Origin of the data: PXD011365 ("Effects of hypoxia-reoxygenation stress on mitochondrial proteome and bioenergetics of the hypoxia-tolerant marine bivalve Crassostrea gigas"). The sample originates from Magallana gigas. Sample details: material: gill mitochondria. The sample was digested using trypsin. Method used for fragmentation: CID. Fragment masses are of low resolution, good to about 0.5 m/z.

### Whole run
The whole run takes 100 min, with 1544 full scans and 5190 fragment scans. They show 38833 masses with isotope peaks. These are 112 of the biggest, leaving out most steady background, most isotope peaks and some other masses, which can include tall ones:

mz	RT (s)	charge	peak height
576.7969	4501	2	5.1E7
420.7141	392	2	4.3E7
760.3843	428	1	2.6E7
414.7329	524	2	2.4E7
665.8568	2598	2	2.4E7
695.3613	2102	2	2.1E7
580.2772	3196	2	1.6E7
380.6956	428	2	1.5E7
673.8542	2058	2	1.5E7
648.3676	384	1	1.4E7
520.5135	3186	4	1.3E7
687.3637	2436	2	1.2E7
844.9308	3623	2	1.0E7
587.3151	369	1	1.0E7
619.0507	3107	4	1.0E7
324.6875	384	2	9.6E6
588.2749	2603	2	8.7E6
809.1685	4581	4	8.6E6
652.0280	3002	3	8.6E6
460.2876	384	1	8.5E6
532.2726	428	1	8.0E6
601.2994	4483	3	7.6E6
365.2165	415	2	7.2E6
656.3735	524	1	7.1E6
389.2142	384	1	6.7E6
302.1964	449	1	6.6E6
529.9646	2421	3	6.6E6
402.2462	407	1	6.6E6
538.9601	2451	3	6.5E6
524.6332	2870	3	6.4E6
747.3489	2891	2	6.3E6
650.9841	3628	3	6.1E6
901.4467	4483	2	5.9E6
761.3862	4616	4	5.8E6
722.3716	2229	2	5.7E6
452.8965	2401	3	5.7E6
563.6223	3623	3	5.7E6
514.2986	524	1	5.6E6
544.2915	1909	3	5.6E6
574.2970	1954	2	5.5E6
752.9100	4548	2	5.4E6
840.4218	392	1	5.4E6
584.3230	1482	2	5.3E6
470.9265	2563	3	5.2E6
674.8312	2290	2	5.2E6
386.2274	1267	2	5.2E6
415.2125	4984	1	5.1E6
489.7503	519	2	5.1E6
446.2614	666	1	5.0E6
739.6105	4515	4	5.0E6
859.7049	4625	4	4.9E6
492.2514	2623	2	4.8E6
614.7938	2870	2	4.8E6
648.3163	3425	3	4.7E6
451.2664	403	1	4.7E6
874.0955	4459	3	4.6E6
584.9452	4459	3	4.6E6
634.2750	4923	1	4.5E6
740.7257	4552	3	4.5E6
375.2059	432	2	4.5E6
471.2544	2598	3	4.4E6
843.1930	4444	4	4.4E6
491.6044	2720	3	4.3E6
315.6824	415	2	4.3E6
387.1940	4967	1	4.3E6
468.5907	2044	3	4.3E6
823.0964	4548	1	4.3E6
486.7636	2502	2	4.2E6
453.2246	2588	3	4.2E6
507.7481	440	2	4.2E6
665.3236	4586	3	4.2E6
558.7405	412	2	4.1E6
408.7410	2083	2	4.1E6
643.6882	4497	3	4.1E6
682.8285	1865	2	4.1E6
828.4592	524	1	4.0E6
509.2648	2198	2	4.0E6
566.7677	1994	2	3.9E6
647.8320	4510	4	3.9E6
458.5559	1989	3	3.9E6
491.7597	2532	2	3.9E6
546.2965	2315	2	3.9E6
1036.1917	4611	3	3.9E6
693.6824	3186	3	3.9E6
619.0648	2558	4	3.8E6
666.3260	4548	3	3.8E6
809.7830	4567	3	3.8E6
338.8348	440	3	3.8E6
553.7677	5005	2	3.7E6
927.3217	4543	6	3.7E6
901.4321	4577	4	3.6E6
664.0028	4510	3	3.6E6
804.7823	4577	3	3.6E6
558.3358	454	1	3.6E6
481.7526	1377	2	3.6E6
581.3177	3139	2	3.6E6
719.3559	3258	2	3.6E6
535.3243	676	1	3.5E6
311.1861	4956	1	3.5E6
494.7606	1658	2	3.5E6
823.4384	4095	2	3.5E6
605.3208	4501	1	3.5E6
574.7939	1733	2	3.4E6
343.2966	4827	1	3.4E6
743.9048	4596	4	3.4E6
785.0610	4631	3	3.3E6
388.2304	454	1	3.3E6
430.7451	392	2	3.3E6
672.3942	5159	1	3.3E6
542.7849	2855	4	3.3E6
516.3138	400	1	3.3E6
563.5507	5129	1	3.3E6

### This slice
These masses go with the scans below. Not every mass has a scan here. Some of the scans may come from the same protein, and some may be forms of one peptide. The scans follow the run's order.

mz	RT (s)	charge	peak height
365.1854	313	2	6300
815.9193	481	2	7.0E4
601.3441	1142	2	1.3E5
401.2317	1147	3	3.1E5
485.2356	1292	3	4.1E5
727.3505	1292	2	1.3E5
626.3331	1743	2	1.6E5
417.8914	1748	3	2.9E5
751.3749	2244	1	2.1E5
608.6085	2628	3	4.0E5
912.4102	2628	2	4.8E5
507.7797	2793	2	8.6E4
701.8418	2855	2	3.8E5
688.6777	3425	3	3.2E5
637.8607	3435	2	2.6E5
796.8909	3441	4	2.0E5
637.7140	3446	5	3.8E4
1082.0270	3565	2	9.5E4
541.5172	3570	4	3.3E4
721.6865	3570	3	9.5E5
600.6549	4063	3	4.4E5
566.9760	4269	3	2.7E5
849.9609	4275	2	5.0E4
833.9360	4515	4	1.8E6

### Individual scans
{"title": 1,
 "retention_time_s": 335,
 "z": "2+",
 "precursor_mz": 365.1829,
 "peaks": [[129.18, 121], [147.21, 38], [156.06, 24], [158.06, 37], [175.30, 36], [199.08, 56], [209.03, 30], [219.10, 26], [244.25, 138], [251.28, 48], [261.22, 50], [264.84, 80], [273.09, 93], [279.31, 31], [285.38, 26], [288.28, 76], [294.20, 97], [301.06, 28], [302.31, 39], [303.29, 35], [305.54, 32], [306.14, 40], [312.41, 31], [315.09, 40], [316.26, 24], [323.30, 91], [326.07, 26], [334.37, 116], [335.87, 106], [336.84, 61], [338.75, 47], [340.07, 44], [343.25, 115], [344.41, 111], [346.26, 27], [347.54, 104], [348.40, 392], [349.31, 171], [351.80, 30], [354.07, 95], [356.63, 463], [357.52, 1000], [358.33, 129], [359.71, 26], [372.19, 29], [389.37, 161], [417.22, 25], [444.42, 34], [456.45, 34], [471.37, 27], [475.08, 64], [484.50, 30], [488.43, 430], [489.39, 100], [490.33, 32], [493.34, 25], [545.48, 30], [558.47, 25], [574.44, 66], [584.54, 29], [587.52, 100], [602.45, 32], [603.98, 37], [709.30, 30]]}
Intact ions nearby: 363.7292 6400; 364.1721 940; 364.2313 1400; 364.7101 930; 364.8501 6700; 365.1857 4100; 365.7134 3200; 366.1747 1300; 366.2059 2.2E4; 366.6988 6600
Candidate sequences: no reliable match

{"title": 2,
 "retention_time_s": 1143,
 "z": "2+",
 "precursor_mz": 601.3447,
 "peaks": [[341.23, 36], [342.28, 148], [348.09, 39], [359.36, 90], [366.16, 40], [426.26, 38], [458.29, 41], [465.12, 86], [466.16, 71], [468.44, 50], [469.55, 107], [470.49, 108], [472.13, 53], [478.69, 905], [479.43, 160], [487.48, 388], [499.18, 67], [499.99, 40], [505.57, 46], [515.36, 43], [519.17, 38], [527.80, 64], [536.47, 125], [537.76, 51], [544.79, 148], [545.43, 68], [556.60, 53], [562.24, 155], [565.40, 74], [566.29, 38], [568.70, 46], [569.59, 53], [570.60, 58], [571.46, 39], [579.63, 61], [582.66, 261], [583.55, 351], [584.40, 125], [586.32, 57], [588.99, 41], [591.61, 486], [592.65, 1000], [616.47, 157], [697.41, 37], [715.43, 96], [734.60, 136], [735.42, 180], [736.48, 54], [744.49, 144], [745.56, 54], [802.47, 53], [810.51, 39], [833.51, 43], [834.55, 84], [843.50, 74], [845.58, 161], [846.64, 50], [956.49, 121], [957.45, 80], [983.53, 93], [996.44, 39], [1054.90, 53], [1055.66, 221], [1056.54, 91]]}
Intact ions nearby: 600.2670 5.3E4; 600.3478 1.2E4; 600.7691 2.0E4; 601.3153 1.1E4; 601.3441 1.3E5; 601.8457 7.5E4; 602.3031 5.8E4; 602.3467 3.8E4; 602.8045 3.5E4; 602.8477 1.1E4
Candidate sequences:
#1 LDQTKEQLVK [99%]
Protein: Endoplasmic reticulum transmembrane protein (A0A8W8LTP7, Magallana gigas)
Annotated peaks:
  359.36 y3 +LVK
  616.47 y5 +EQ
  744.49 y6 +K
  845.58 y7 +T
  544.79 y9++ +DQ
  458.29 b4
  586.32 b5 +K
  715.43 b6 +E
  843.50 b7 +Q
  956.49 b8 +L
  1055.66 b9 +V
  341.23 y3-H2O
  342.28 y3-NH3
  697.41 b6-H2O
  478.69 b8++ or y8-H2O++
  487.48 y4 or y8++
  592.65 p-H2O++
  745.56 y6 isotope
  846.64 y7 isotope
  957.45 b8 isotope
  1056.54 b9 isotope

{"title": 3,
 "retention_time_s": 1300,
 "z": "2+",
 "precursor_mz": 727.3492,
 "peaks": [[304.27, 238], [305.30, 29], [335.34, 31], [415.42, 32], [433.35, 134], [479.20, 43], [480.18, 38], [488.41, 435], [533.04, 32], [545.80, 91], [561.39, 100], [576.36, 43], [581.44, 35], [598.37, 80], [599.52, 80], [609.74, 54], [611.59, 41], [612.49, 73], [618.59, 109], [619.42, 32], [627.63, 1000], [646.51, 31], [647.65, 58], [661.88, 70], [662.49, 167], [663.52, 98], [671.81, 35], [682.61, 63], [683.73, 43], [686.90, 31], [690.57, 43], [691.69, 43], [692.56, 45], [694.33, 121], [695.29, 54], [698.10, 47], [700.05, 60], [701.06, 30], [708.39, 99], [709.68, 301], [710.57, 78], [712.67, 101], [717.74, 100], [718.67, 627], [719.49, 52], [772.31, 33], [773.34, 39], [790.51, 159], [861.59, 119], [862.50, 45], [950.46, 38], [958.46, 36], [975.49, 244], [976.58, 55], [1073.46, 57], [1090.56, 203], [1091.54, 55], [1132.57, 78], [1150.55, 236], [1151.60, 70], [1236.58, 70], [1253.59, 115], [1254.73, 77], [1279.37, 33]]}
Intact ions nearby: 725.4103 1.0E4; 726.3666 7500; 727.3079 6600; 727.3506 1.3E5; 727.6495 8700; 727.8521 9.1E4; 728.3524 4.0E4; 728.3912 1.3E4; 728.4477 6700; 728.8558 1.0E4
Candidate sequences:
#1 SIYDNAQTKEER [99%]
Protein: NAD(P)H oxidase (H2O2-forming) (A0A8W8I9Z0, Magallana gigas)
Annotated peaks:
  304.27 y2 +ER
  433.35 y3 +E
  561.39 y4 +K
  662.49 y5 +T
  790.51 y6 +Q
  861.59 y7 +A
  975.49 y8 +N
  488.41 y8++
  1090.56 y9 +D
  545.80 y9++
  1253.59 y10 +Y
  627.63 y10++
  479.20 b4
  1150.55 b10
  415.42 y3-H2O
  958.46 y8-NH3
  1236.58 y10-NH3
  618.59 y10-H2O++
  576.36 b5-NH3
  646.51 b6-H2O
  1132.57 b10-H2O
  718.67 p-H2O++
  862.50 y7 isotope
  976.58 y8 isotope
  1091.54 y9 isotope
  1151.60 b10 isotope
  1254.73 y10 isotope

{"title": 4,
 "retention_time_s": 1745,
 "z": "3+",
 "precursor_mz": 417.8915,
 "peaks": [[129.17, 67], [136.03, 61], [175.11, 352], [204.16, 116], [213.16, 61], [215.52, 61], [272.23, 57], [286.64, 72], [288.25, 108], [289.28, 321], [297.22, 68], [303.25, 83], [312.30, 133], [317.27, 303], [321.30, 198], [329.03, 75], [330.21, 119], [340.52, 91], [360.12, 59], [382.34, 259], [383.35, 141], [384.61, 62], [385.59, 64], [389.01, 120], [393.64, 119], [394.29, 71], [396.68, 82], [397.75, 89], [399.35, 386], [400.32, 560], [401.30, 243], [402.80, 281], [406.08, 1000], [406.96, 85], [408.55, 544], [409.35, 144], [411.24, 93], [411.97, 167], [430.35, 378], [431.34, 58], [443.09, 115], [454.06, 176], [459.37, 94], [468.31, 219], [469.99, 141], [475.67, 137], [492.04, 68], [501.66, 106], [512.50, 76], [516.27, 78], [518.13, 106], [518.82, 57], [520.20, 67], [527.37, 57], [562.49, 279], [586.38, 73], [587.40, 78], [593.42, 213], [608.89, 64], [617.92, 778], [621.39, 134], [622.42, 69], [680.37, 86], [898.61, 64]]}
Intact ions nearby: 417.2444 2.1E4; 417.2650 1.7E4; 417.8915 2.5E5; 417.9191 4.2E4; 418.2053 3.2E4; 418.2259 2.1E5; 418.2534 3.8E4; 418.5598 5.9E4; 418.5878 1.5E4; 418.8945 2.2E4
Candidate sequences:
#1 QKADESYLIGK [99%]
Protein: Pyruvate carboxylase (A0A8W8HSZ2, Magallana gigas)
Annotated peaks:
  204.16 y2 +GK
  317.27 y3 +I
  430.35 y4 +L
  593.42 y5 +Y
  297.22 y5++
  680.37 y6 +S
  562.49 y10++
  443.09 b4
  286.64 b5++ +E
  330.21 b6++ +S
  468.31 b8++ +YL
  321.30 b6-H2O++
  402.80 b7-H2O++
  459.37 b8-H2O++
  136.03 imm Y
  431.34 y4 isotope

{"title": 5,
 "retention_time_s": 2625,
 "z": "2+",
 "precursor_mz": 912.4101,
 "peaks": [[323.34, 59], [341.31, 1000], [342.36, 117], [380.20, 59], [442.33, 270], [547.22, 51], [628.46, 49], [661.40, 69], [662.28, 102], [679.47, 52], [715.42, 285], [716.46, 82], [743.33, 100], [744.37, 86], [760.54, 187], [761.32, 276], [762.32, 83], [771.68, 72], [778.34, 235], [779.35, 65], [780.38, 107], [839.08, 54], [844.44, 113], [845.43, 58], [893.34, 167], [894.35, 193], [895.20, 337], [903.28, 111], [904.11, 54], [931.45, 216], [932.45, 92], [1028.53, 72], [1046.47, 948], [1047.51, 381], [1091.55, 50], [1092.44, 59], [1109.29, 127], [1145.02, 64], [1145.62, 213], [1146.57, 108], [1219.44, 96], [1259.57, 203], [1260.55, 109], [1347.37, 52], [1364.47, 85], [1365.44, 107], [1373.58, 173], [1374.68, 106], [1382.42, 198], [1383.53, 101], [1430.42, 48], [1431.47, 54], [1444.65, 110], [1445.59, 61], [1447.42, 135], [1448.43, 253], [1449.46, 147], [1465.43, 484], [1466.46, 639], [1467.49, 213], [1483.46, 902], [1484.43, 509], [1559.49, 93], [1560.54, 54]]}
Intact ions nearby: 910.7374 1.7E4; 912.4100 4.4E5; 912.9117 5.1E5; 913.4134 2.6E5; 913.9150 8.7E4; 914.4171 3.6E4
Candidate sequences:
#1 TYDANNVDSESWTPPK [99%]
Protein: NAD(P)H oxidase (H2O2-forming) (A0A8W8I9Z0, Magallana gigas)
Annotated peaks:
  341.31 y3 +PPK
  442.33 y4 +T
  628.46 y5 +W
  715.42 y6 +S
  844.44 y7 +E
  931.45 y8 +S
  1046.47 y9 +D
  1145.62 y10 +V
  1259.57 y11 +N
  1373.58 y12 +N
  1444.65 y13 +A
  780.38 y14++ +D
  380.20 b3 +TYD
  778.34 b7
  893.34 b8 +D
  1109.29 b10 +SE
  1382.42 b12 +SW
  1483.46 b13 +T
  323.34 y3-H2O
  1028.53 y9-H2O
  547.22 b5-H2O
  661.40 b6-H2O
  662.28 b6-NH3
  761.32 b7-NH3
  1091.55 b10-H2O
  1092.44 b10-NH3
  1364.47 b12-H2O
  1365.44 b12-NH3
  903.28 p-H2O++
  716.46 y6 isotope
  762.32 b7-NH3 isotope
  779.35 b7 isotope
  845.43 y7 isotope
  932.45 y8 isotope
  1047.51 y9 isotope
  1146.57 y10 isotope
  1260.55 y11 isotope
  1374.68 y12 isotope
  1383.53 b12 isotope
  1445.59 y13 isotope
  1484.43 b13 isotope

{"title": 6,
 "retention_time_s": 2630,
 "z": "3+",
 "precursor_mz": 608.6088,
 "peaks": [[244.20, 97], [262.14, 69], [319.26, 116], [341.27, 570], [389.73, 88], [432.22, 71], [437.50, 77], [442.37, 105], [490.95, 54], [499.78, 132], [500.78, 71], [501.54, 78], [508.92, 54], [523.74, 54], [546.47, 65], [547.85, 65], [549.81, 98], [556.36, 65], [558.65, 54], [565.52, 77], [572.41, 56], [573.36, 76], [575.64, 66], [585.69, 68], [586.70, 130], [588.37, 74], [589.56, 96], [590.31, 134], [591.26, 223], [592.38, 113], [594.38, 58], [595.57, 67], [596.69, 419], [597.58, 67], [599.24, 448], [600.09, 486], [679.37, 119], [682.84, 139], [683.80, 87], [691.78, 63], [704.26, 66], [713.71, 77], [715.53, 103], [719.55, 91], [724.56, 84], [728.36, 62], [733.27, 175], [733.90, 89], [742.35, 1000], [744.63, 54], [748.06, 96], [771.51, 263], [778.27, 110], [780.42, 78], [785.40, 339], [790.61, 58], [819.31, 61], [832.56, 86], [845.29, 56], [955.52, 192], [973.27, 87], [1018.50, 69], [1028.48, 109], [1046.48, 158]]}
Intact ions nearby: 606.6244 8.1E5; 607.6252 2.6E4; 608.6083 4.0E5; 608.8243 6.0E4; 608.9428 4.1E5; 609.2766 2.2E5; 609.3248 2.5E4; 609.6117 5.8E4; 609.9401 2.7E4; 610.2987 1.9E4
Same neutral mass as scan 5, at another charge and at about the same time. Recurring here: scan 5's b7, y3, y4, y6, y9 and y14++.
Candidate sequences:
#1 TYDANNVDSESWTPPK [99%]
Protein: NAD(P)H oxidase (H2O2-forming) (A0A8W8I9Z0, Magallana gigas)
Annotated peaks:
  244.20 y2 +PK
  341.27 y3 +P
  442.37 y4 +T
  715.53 y6 +SW
  1046.48 y9 +DSE
  523.74 y9++
  573.36 y10++ +V
  780.42 y14++
  679.37 b6
  778.27 b7 +V
  490.95 b9++ +DS
  599.24 b11++ +ES
  691.78 b12++ +W
  742.35 b13++ +T
  771.51 y14-H2O++
  682.84 b12-H2O++

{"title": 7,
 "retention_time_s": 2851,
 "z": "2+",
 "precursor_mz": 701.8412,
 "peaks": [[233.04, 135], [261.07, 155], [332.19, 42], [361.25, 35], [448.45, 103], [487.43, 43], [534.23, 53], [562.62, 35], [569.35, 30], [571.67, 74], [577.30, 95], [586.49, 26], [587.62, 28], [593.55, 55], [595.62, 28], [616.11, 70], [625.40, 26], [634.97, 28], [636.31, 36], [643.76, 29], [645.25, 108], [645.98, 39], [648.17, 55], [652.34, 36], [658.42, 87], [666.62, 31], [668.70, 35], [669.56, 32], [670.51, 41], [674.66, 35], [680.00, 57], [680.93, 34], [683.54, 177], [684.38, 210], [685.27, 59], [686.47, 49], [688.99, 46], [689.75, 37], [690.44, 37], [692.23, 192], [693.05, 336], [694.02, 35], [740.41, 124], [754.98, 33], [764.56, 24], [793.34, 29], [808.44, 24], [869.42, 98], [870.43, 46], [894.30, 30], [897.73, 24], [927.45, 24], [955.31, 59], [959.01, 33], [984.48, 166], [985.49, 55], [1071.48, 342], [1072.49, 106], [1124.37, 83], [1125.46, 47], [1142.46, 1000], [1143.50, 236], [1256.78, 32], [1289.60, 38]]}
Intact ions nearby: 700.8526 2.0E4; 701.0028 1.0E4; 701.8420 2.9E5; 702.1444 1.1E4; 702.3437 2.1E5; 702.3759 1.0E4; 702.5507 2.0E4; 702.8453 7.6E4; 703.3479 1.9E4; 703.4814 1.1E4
Candidate sequences:
#1 IFASDEYESTLK [99%]
Protein: NAD(P)H oxidase (H2O2-forming) (A0A8W8I9Z0, Magallana gigas)
Annotated peaks:
  361.25 y3 +TLK
  448.45 y4 +S
  577.30 y5 +E
  740.41 y6 +Y
  869.42 y7 +E
  984.48 y8 +D
  1071.48 y9 +S
  1142.46 y10 +A
  1289.60 y11 +F
  261.07 b2 +IF
  332.19 b3 +A
  534.23 b5 +SD
  955.31 b8 +EYE
  1143.50 b10 +ST
  808.44 b7-H2O
  233.04 a2
  927.45 a8
  645.25 b6-H2O or y11++
  693.05 p-H2O++
  870.43 y7 isotope
  985.49 y8 isotope
  1072.49 y9 isotope

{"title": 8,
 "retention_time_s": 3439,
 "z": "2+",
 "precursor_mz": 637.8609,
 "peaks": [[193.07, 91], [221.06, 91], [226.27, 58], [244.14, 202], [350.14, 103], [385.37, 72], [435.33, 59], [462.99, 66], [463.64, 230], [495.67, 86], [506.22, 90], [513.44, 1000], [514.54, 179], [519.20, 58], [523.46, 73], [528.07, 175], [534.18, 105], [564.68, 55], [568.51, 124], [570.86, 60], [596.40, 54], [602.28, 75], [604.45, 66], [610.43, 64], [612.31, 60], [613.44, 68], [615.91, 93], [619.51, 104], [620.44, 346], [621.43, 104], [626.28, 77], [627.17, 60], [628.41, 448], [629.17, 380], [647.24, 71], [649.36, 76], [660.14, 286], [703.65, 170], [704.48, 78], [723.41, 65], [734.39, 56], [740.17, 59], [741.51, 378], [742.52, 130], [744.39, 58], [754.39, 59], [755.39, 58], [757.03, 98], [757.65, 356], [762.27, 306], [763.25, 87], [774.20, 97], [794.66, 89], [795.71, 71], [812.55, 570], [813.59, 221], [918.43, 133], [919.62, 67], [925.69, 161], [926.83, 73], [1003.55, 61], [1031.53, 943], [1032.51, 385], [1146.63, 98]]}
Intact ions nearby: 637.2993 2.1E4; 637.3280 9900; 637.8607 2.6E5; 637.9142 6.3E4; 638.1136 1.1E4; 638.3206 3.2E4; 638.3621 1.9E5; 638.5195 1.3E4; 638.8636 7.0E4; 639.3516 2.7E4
Candidate sequences:
#1 GYEIALDRLPK [99%]
Protein: Alpha-aminoadipic semialdehyde synthase, mitochondrial (CGI_10022642, K1Q1Q9, Magallana gigas)
Annotated peaks:
  244.14 y2 +PK
  513.44 y4 +RL
  628.41 y5 +D
  741.51 y6 +L
  812.55 y7 +A
  925.69 y8 +I
  463.64 y8++
  528.07 y9++ +E
  221.06 b2 +GY
  350.14 b3 +E
  534.18 b5 +IA
  647.24 b6 +L
  762.27 b7 +D
  918.43 b8 +R
  1031.53 b9 +L
  226.27 y2-H2O
  610.43 y5-H2O
  723.41 y6-H2O
  744.39 b7-H2O
  193.07 a2
  435.33 a4
  734.39 a7
  1003.55 a9
  514.54 y4 isotope
  742.52 y6 isotope
  763.25 b7 isotope
  813.59 y7 isotope
  919.62 b8 isotope
  926.83 y8 isotope
  1032.51 b9 isotope

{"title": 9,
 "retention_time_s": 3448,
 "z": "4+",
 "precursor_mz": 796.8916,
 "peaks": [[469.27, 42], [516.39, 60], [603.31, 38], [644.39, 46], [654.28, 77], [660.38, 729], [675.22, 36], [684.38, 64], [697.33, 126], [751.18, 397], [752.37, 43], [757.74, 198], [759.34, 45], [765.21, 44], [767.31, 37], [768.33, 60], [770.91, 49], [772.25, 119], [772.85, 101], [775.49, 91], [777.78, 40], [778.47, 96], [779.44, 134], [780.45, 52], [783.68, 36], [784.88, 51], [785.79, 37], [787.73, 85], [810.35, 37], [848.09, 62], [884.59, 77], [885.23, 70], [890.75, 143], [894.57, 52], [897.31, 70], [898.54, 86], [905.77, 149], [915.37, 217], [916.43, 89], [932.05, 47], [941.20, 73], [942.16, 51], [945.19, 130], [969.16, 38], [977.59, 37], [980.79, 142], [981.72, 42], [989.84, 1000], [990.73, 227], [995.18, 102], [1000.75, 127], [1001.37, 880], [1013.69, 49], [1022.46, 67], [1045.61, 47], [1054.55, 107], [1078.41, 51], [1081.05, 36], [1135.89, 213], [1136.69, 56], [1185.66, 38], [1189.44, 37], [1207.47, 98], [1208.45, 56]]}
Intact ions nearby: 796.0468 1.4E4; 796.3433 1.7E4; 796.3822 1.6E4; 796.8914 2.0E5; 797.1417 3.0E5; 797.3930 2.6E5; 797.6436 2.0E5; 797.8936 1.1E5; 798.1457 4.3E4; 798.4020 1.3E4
Candidate sequences:
#1 SPPAYQDGVYEPAGQDRPNPFTISEIAHK [99%]
Protein: NAD(P)H oxidase (H2O2-forming) (A0A8W8I9Z0, Magallana gigas)
Annotated peaks:
  684.38 y6
  898.54 y8 +TI
  1045.61 y9 +F
  905.77 y16++
  989.84 y18++ +PA
  660.38 y18+++
  1135.89 y20++ +YE
  757.74 y20+++
  890.75 y24+++
  516.39 b5
  644.39 b6 +Q
  759.34 b7 +D
  915.37 b9 +GV
  1078.41 b10 +Y
  1207.47 b11 +E
  779.44 y7-H2O
  1189.44 b11-H2O
  1208.45 b11 isotope

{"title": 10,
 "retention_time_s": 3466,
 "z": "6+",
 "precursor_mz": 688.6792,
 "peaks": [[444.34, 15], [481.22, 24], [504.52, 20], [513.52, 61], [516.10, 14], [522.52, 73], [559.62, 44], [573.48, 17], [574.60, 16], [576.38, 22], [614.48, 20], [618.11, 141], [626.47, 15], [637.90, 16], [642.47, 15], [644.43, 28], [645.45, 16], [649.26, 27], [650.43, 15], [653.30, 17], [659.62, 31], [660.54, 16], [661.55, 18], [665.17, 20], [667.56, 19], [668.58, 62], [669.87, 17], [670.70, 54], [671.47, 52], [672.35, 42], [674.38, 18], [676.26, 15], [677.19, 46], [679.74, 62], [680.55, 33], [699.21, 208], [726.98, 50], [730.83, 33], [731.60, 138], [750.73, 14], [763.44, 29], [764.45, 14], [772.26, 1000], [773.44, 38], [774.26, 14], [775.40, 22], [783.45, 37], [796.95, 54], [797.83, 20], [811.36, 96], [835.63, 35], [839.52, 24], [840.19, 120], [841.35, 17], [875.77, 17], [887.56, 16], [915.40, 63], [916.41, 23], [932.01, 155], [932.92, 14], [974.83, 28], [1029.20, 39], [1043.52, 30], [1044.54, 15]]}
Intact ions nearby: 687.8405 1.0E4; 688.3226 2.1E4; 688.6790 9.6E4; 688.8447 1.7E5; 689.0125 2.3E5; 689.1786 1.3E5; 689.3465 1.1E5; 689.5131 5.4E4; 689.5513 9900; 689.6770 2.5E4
Candidate sequences:
#1 KSPPAYQDGVYEPAGQDRPNPFTISEIAHKGESGLGSAR [90%]
Protein: NAD(P)H oxidase (H2O2-forming) (A0A8W8I9Z0, Magallana gigas)
Annotated peaks:
  644.43 b6
  772.26 b7 +Q
  1043.52 b10 +DGV
  773.44 b7 isotope
  1044.54 b10 isotope

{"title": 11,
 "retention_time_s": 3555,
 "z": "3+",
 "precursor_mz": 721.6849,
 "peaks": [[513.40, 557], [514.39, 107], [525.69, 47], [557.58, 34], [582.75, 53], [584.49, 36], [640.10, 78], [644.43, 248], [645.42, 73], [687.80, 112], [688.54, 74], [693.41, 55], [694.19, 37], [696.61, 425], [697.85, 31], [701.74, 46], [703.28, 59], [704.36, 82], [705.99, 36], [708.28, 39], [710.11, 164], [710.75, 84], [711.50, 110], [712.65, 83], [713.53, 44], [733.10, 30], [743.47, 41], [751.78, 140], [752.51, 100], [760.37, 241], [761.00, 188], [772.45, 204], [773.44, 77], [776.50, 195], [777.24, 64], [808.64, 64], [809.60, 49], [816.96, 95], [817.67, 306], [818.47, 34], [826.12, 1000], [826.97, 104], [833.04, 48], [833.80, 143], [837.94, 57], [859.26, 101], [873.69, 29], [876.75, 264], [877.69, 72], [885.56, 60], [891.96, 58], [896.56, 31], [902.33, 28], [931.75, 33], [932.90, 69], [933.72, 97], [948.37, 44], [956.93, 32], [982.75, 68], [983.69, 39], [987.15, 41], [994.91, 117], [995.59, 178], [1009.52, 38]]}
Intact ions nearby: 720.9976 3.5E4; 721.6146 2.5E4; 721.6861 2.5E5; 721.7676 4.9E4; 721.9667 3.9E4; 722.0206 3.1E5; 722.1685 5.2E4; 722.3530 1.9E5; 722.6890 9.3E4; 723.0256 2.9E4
Candidate sequences:
#1 NHPFNPDNLDNLQMPLQR [99%]
Protein: NAD(P)H oxidase (H2O2-forming) (A0A8W8I9Z0, Magallana gigas)
Annotated peaks:
  513.40 y4
  644.43 y5 +M
  772.45 y6 +Q
  885.56 y7 +L
  696.61 b12++
  760.37 b13++ +Q
  826.12 b14++ +M
  994.91 b17++ +PLQ
  816.96 b14-H2O++
  514.39 y4 isotope
  645.42 y5 isotope
  773.44 y6 isotope

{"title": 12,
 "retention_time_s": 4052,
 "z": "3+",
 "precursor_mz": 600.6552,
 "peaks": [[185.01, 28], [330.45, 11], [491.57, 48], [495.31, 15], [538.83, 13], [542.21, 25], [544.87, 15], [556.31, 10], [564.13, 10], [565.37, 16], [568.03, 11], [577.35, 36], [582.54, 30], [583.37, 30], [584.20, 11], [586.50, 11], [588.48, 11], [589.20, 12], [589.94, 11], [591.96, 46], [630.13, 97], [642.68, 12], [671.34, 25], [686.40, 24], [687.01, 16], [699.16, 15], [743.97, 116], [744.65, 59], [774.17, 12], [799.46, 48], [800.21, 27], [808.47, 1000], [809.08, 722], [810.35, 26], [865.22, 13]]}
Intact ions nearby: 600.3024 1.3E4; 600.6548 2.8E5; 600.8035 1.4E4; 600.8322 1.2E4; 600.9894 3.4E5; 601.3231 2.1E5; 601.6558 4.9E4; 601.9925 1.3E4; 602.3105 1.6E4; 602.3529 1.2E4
Candidate sequences:
#1 AIEDLGLLEEVPMDKK [90%]
Protein: Alpha-aminoadipic semialdehyde synthase, mitochondrial (CGI_10022642, K1Q1Q9, Magallana gigas)
Annotated peaks:
  630.13 y11++
  686.40 y12++ +L
  743.97 y13++ +D
  808.47 y14++ +E
  185.01 b2 +AI
  591.96 b11++
  799.46 y14-H2O++

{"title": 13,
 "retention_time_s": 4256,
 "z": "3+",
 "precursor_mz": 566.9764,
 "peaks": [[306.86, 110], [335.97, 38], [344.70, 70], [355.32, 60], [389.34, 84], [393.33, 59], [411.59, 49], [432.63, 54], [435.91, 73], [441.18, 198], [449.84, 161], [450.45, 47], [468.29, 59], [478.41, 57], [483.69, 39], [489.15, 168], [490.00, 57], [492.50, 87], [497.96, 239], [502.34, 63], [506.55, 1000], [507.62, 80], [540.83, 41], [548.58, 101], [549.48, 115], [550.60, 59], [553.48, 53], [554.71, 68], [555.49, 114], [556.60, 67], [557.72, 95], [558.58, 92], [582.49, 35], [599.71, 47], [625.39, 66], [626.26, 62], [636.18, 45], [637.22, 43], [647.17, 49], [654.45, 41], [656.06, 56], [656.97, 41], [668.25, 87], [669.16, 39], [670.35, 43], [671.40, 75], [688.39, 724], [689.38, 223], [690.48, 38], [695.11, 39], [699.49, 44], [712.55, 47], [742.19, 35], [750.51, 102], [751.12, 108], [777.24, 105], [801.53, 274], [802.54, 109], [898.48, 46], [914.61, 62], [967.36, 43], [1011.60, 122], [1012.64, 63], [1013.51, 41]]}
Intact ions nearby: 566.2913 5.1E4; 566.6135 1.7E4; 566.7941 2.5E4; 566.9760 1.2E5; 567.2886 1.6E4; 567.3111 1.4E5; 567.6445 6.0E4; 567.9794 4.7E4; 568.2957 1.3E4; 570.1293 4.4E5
Candidate sequences:
#1 AQKDNMPLLDAIIEK [99%]
Protein: Alpha-aminoadipic semialdehyde synthase, mitochondrial (CGI_10022642, K1Q1Q9, Magallana gigas)
Annotated peaks:
  389.34 y3 +IEK
  502.34 y4 +I
  801.53 y7 +LDA
  914.61 y8 +L
  750.51 y13++
  898.48 b8
  449.84 b8++
  656.06 b12++
  712.55 b13++ +I
  777.24 b14++ +E
  506.55 y9++ or b9++
  688.39 b6 or y6
  1011.60 b9 or y9
  802.54 y7 isotope

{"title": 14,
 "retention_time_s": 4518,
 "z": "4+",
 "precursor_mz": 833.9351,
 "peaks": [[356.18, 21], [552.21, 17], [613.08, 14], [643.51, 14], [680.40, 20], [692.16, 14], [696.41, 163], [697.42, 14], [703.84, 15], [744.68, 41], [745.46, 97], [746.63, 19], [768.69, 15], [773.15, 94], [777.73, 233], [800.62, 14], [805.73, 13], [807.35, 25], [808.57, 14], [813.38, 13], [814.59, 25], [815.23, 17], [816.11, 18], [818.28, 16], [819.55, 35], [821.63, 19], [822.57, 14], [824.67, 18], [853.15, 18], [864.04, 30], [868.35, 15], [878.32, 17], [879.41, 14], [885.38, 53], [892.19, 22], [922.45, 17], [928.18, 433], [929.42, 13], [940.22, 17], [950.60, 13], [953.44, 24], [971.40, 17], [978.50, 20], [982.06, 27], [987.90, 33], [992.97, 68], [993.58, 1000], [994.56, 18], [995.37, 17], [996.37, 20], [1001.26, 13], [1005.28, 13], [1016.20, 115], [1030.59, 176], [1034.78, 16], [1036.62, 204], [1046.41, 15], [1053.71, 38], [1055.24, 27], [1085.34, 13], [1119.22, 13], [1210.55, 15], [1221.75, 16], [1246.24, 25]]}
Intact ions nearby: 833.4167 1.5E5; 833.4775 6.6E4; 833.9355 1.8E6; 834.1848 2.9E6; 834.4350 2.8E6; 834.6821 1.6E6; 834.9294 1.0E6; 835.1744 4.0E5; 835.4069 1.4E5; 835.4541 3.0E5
Candidate sequences:
#1 LIEPVPQDGFFNNLNHPDWGAVDDILIRK [45%]
#2 KLIEPVPQDGFFNNLNHPDWGAVDDILIR [15%]
Another sequence also explains some of the peaks.
Annotated peaks, assuming the first:
  814.59 y21+++
  928.18 y24+++ +PQD
  993.58 y26+++ +PV
  356.18 b3 +LIE
  953.44 y8-H2O
  1030.59 y27-H2O+++ or y27-NH3+++
  1036.62 y18-H2O++ or y27+++

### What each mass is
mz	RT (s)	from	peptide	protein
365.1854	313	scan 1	unassigned	-
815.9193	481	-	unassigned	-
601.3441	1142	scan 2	LDQTKEQLVK	Endoplasmic reticulum transmembrane protein (A0A8W8LTP7)
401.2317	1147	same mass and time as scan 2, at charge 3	LDQTKEQLVK	Endoplasmic reticulum transmembrane protein (A0A8W8LTP7)
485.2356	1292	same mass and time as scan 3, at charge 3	SIYDNAQTKEER	NAD(P)H oxidase (H2O2-forming) (A0A8W8I9Z0)
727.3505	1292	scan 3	SIYDNAQTKEER	NAD(P)H oxidase (H2O2-forming) (A0A8W8I9Z0)
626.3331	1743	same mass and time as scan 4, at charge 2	QKADESYLIGK	Pyruvate carboxylase (A0A8W8HSZ2)
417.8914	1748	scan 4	QKADESYLIGK	Pyruvate carboxylase (A0A8W8HSZ2)
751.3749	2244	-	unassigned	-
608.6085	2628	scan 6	TYDANNVDSESWTPPK	NAD(P)H oxidase (H2O2-forming) (A0A8W8I9Z0)
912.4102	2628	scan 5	TYDANNVDSESWTPPK	NAD(P)H oxidase (H2O2-forming) (A0A8W8I9Z0)
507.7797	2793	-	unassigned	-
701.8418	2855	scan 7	IFASDEYESTLK	NAD(P)H oxidase (H2O2-forming) (A0A8W8I9Z0)
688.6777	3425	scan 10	KSPPAYQDGVYEPAGQDRPNPFTISEIAHKGESGLGSAR	NAD(P)H oxidase (H2O2-forming) (A0A8W8I9Z0)
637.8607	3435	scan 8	GYEIALDRLPK	Alpha-aminoadipic semialdehyde synthase, mitochondrial (K1Q1Q9)
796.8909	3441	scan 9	SPPAYQDGVYEPAGQDRPNPFTISEIAHK	NAD(P)H oxidase (H2O2-forming) (A0A8W8I9Z0)
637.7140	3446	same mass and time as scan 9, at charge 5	SPPAYQDGVYEPAGQDRPNPFTISEIAHK	NAD(P)H oxidase (H2O2-forming) (A0A8W8I9Z0)
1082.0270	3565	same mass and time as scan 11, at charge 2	NHPFNPDNLDNLQMPLQR	NAD(P)H oxidase (H2O2-forming) (A0A8W8I9Z0)
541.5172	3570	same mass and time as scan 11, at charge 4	NHPFNPDNLDNLQMPLQR	NAD(P)H oxidase (H2O2-forming) (A0A8W8I9Z0)
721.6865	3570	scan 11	NHPFNPDNLDNLQMPLQR	NAD(P)H oxidase (H2O2-forming) (A0A8W8I9Z0)
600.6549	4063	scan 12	AIEDLGLLEEVPMDKK	Alpha-aminoadipic semialdehyde synthase, mitochondrial (K1Q1Q9)
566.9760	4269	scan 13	AQKDNMPLLDAIIEK	Alpha-aminoadipic semialdehyde synthase, mitochondrial (K1Q1Q9)
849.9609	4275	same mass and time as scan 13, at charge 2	AQKDNMPLLDAIIEK	Alpha-aminoadipic semialdehyde synthase, mitochondrial (K1Q1Q9)
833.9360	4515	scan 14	LIEPVPQDGFFNNLNHPDWGAVDDILIRK (only a guess)	-

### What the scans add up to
- Scans 3, 5, 6, 7, 9, 10 and 11: 6 peptides of NAD(P)H oxidase (H2O2-forming) (A0A8W8I9Z0, Magallana gigas). These scans cover residues 61-99, 136-153, 801-812, 974-985 and 1369-1384 of its 1573 residues.
- Scans 8, 12 and 13: 3 peptides of Alpha-aminoadipic semialdehyde synthase, mitochondrial (CGI_10022642, K1Q1Q9, Magallana gigas). These scans cover residues 121-135, 157-167 and 777-792 of its 906 residues.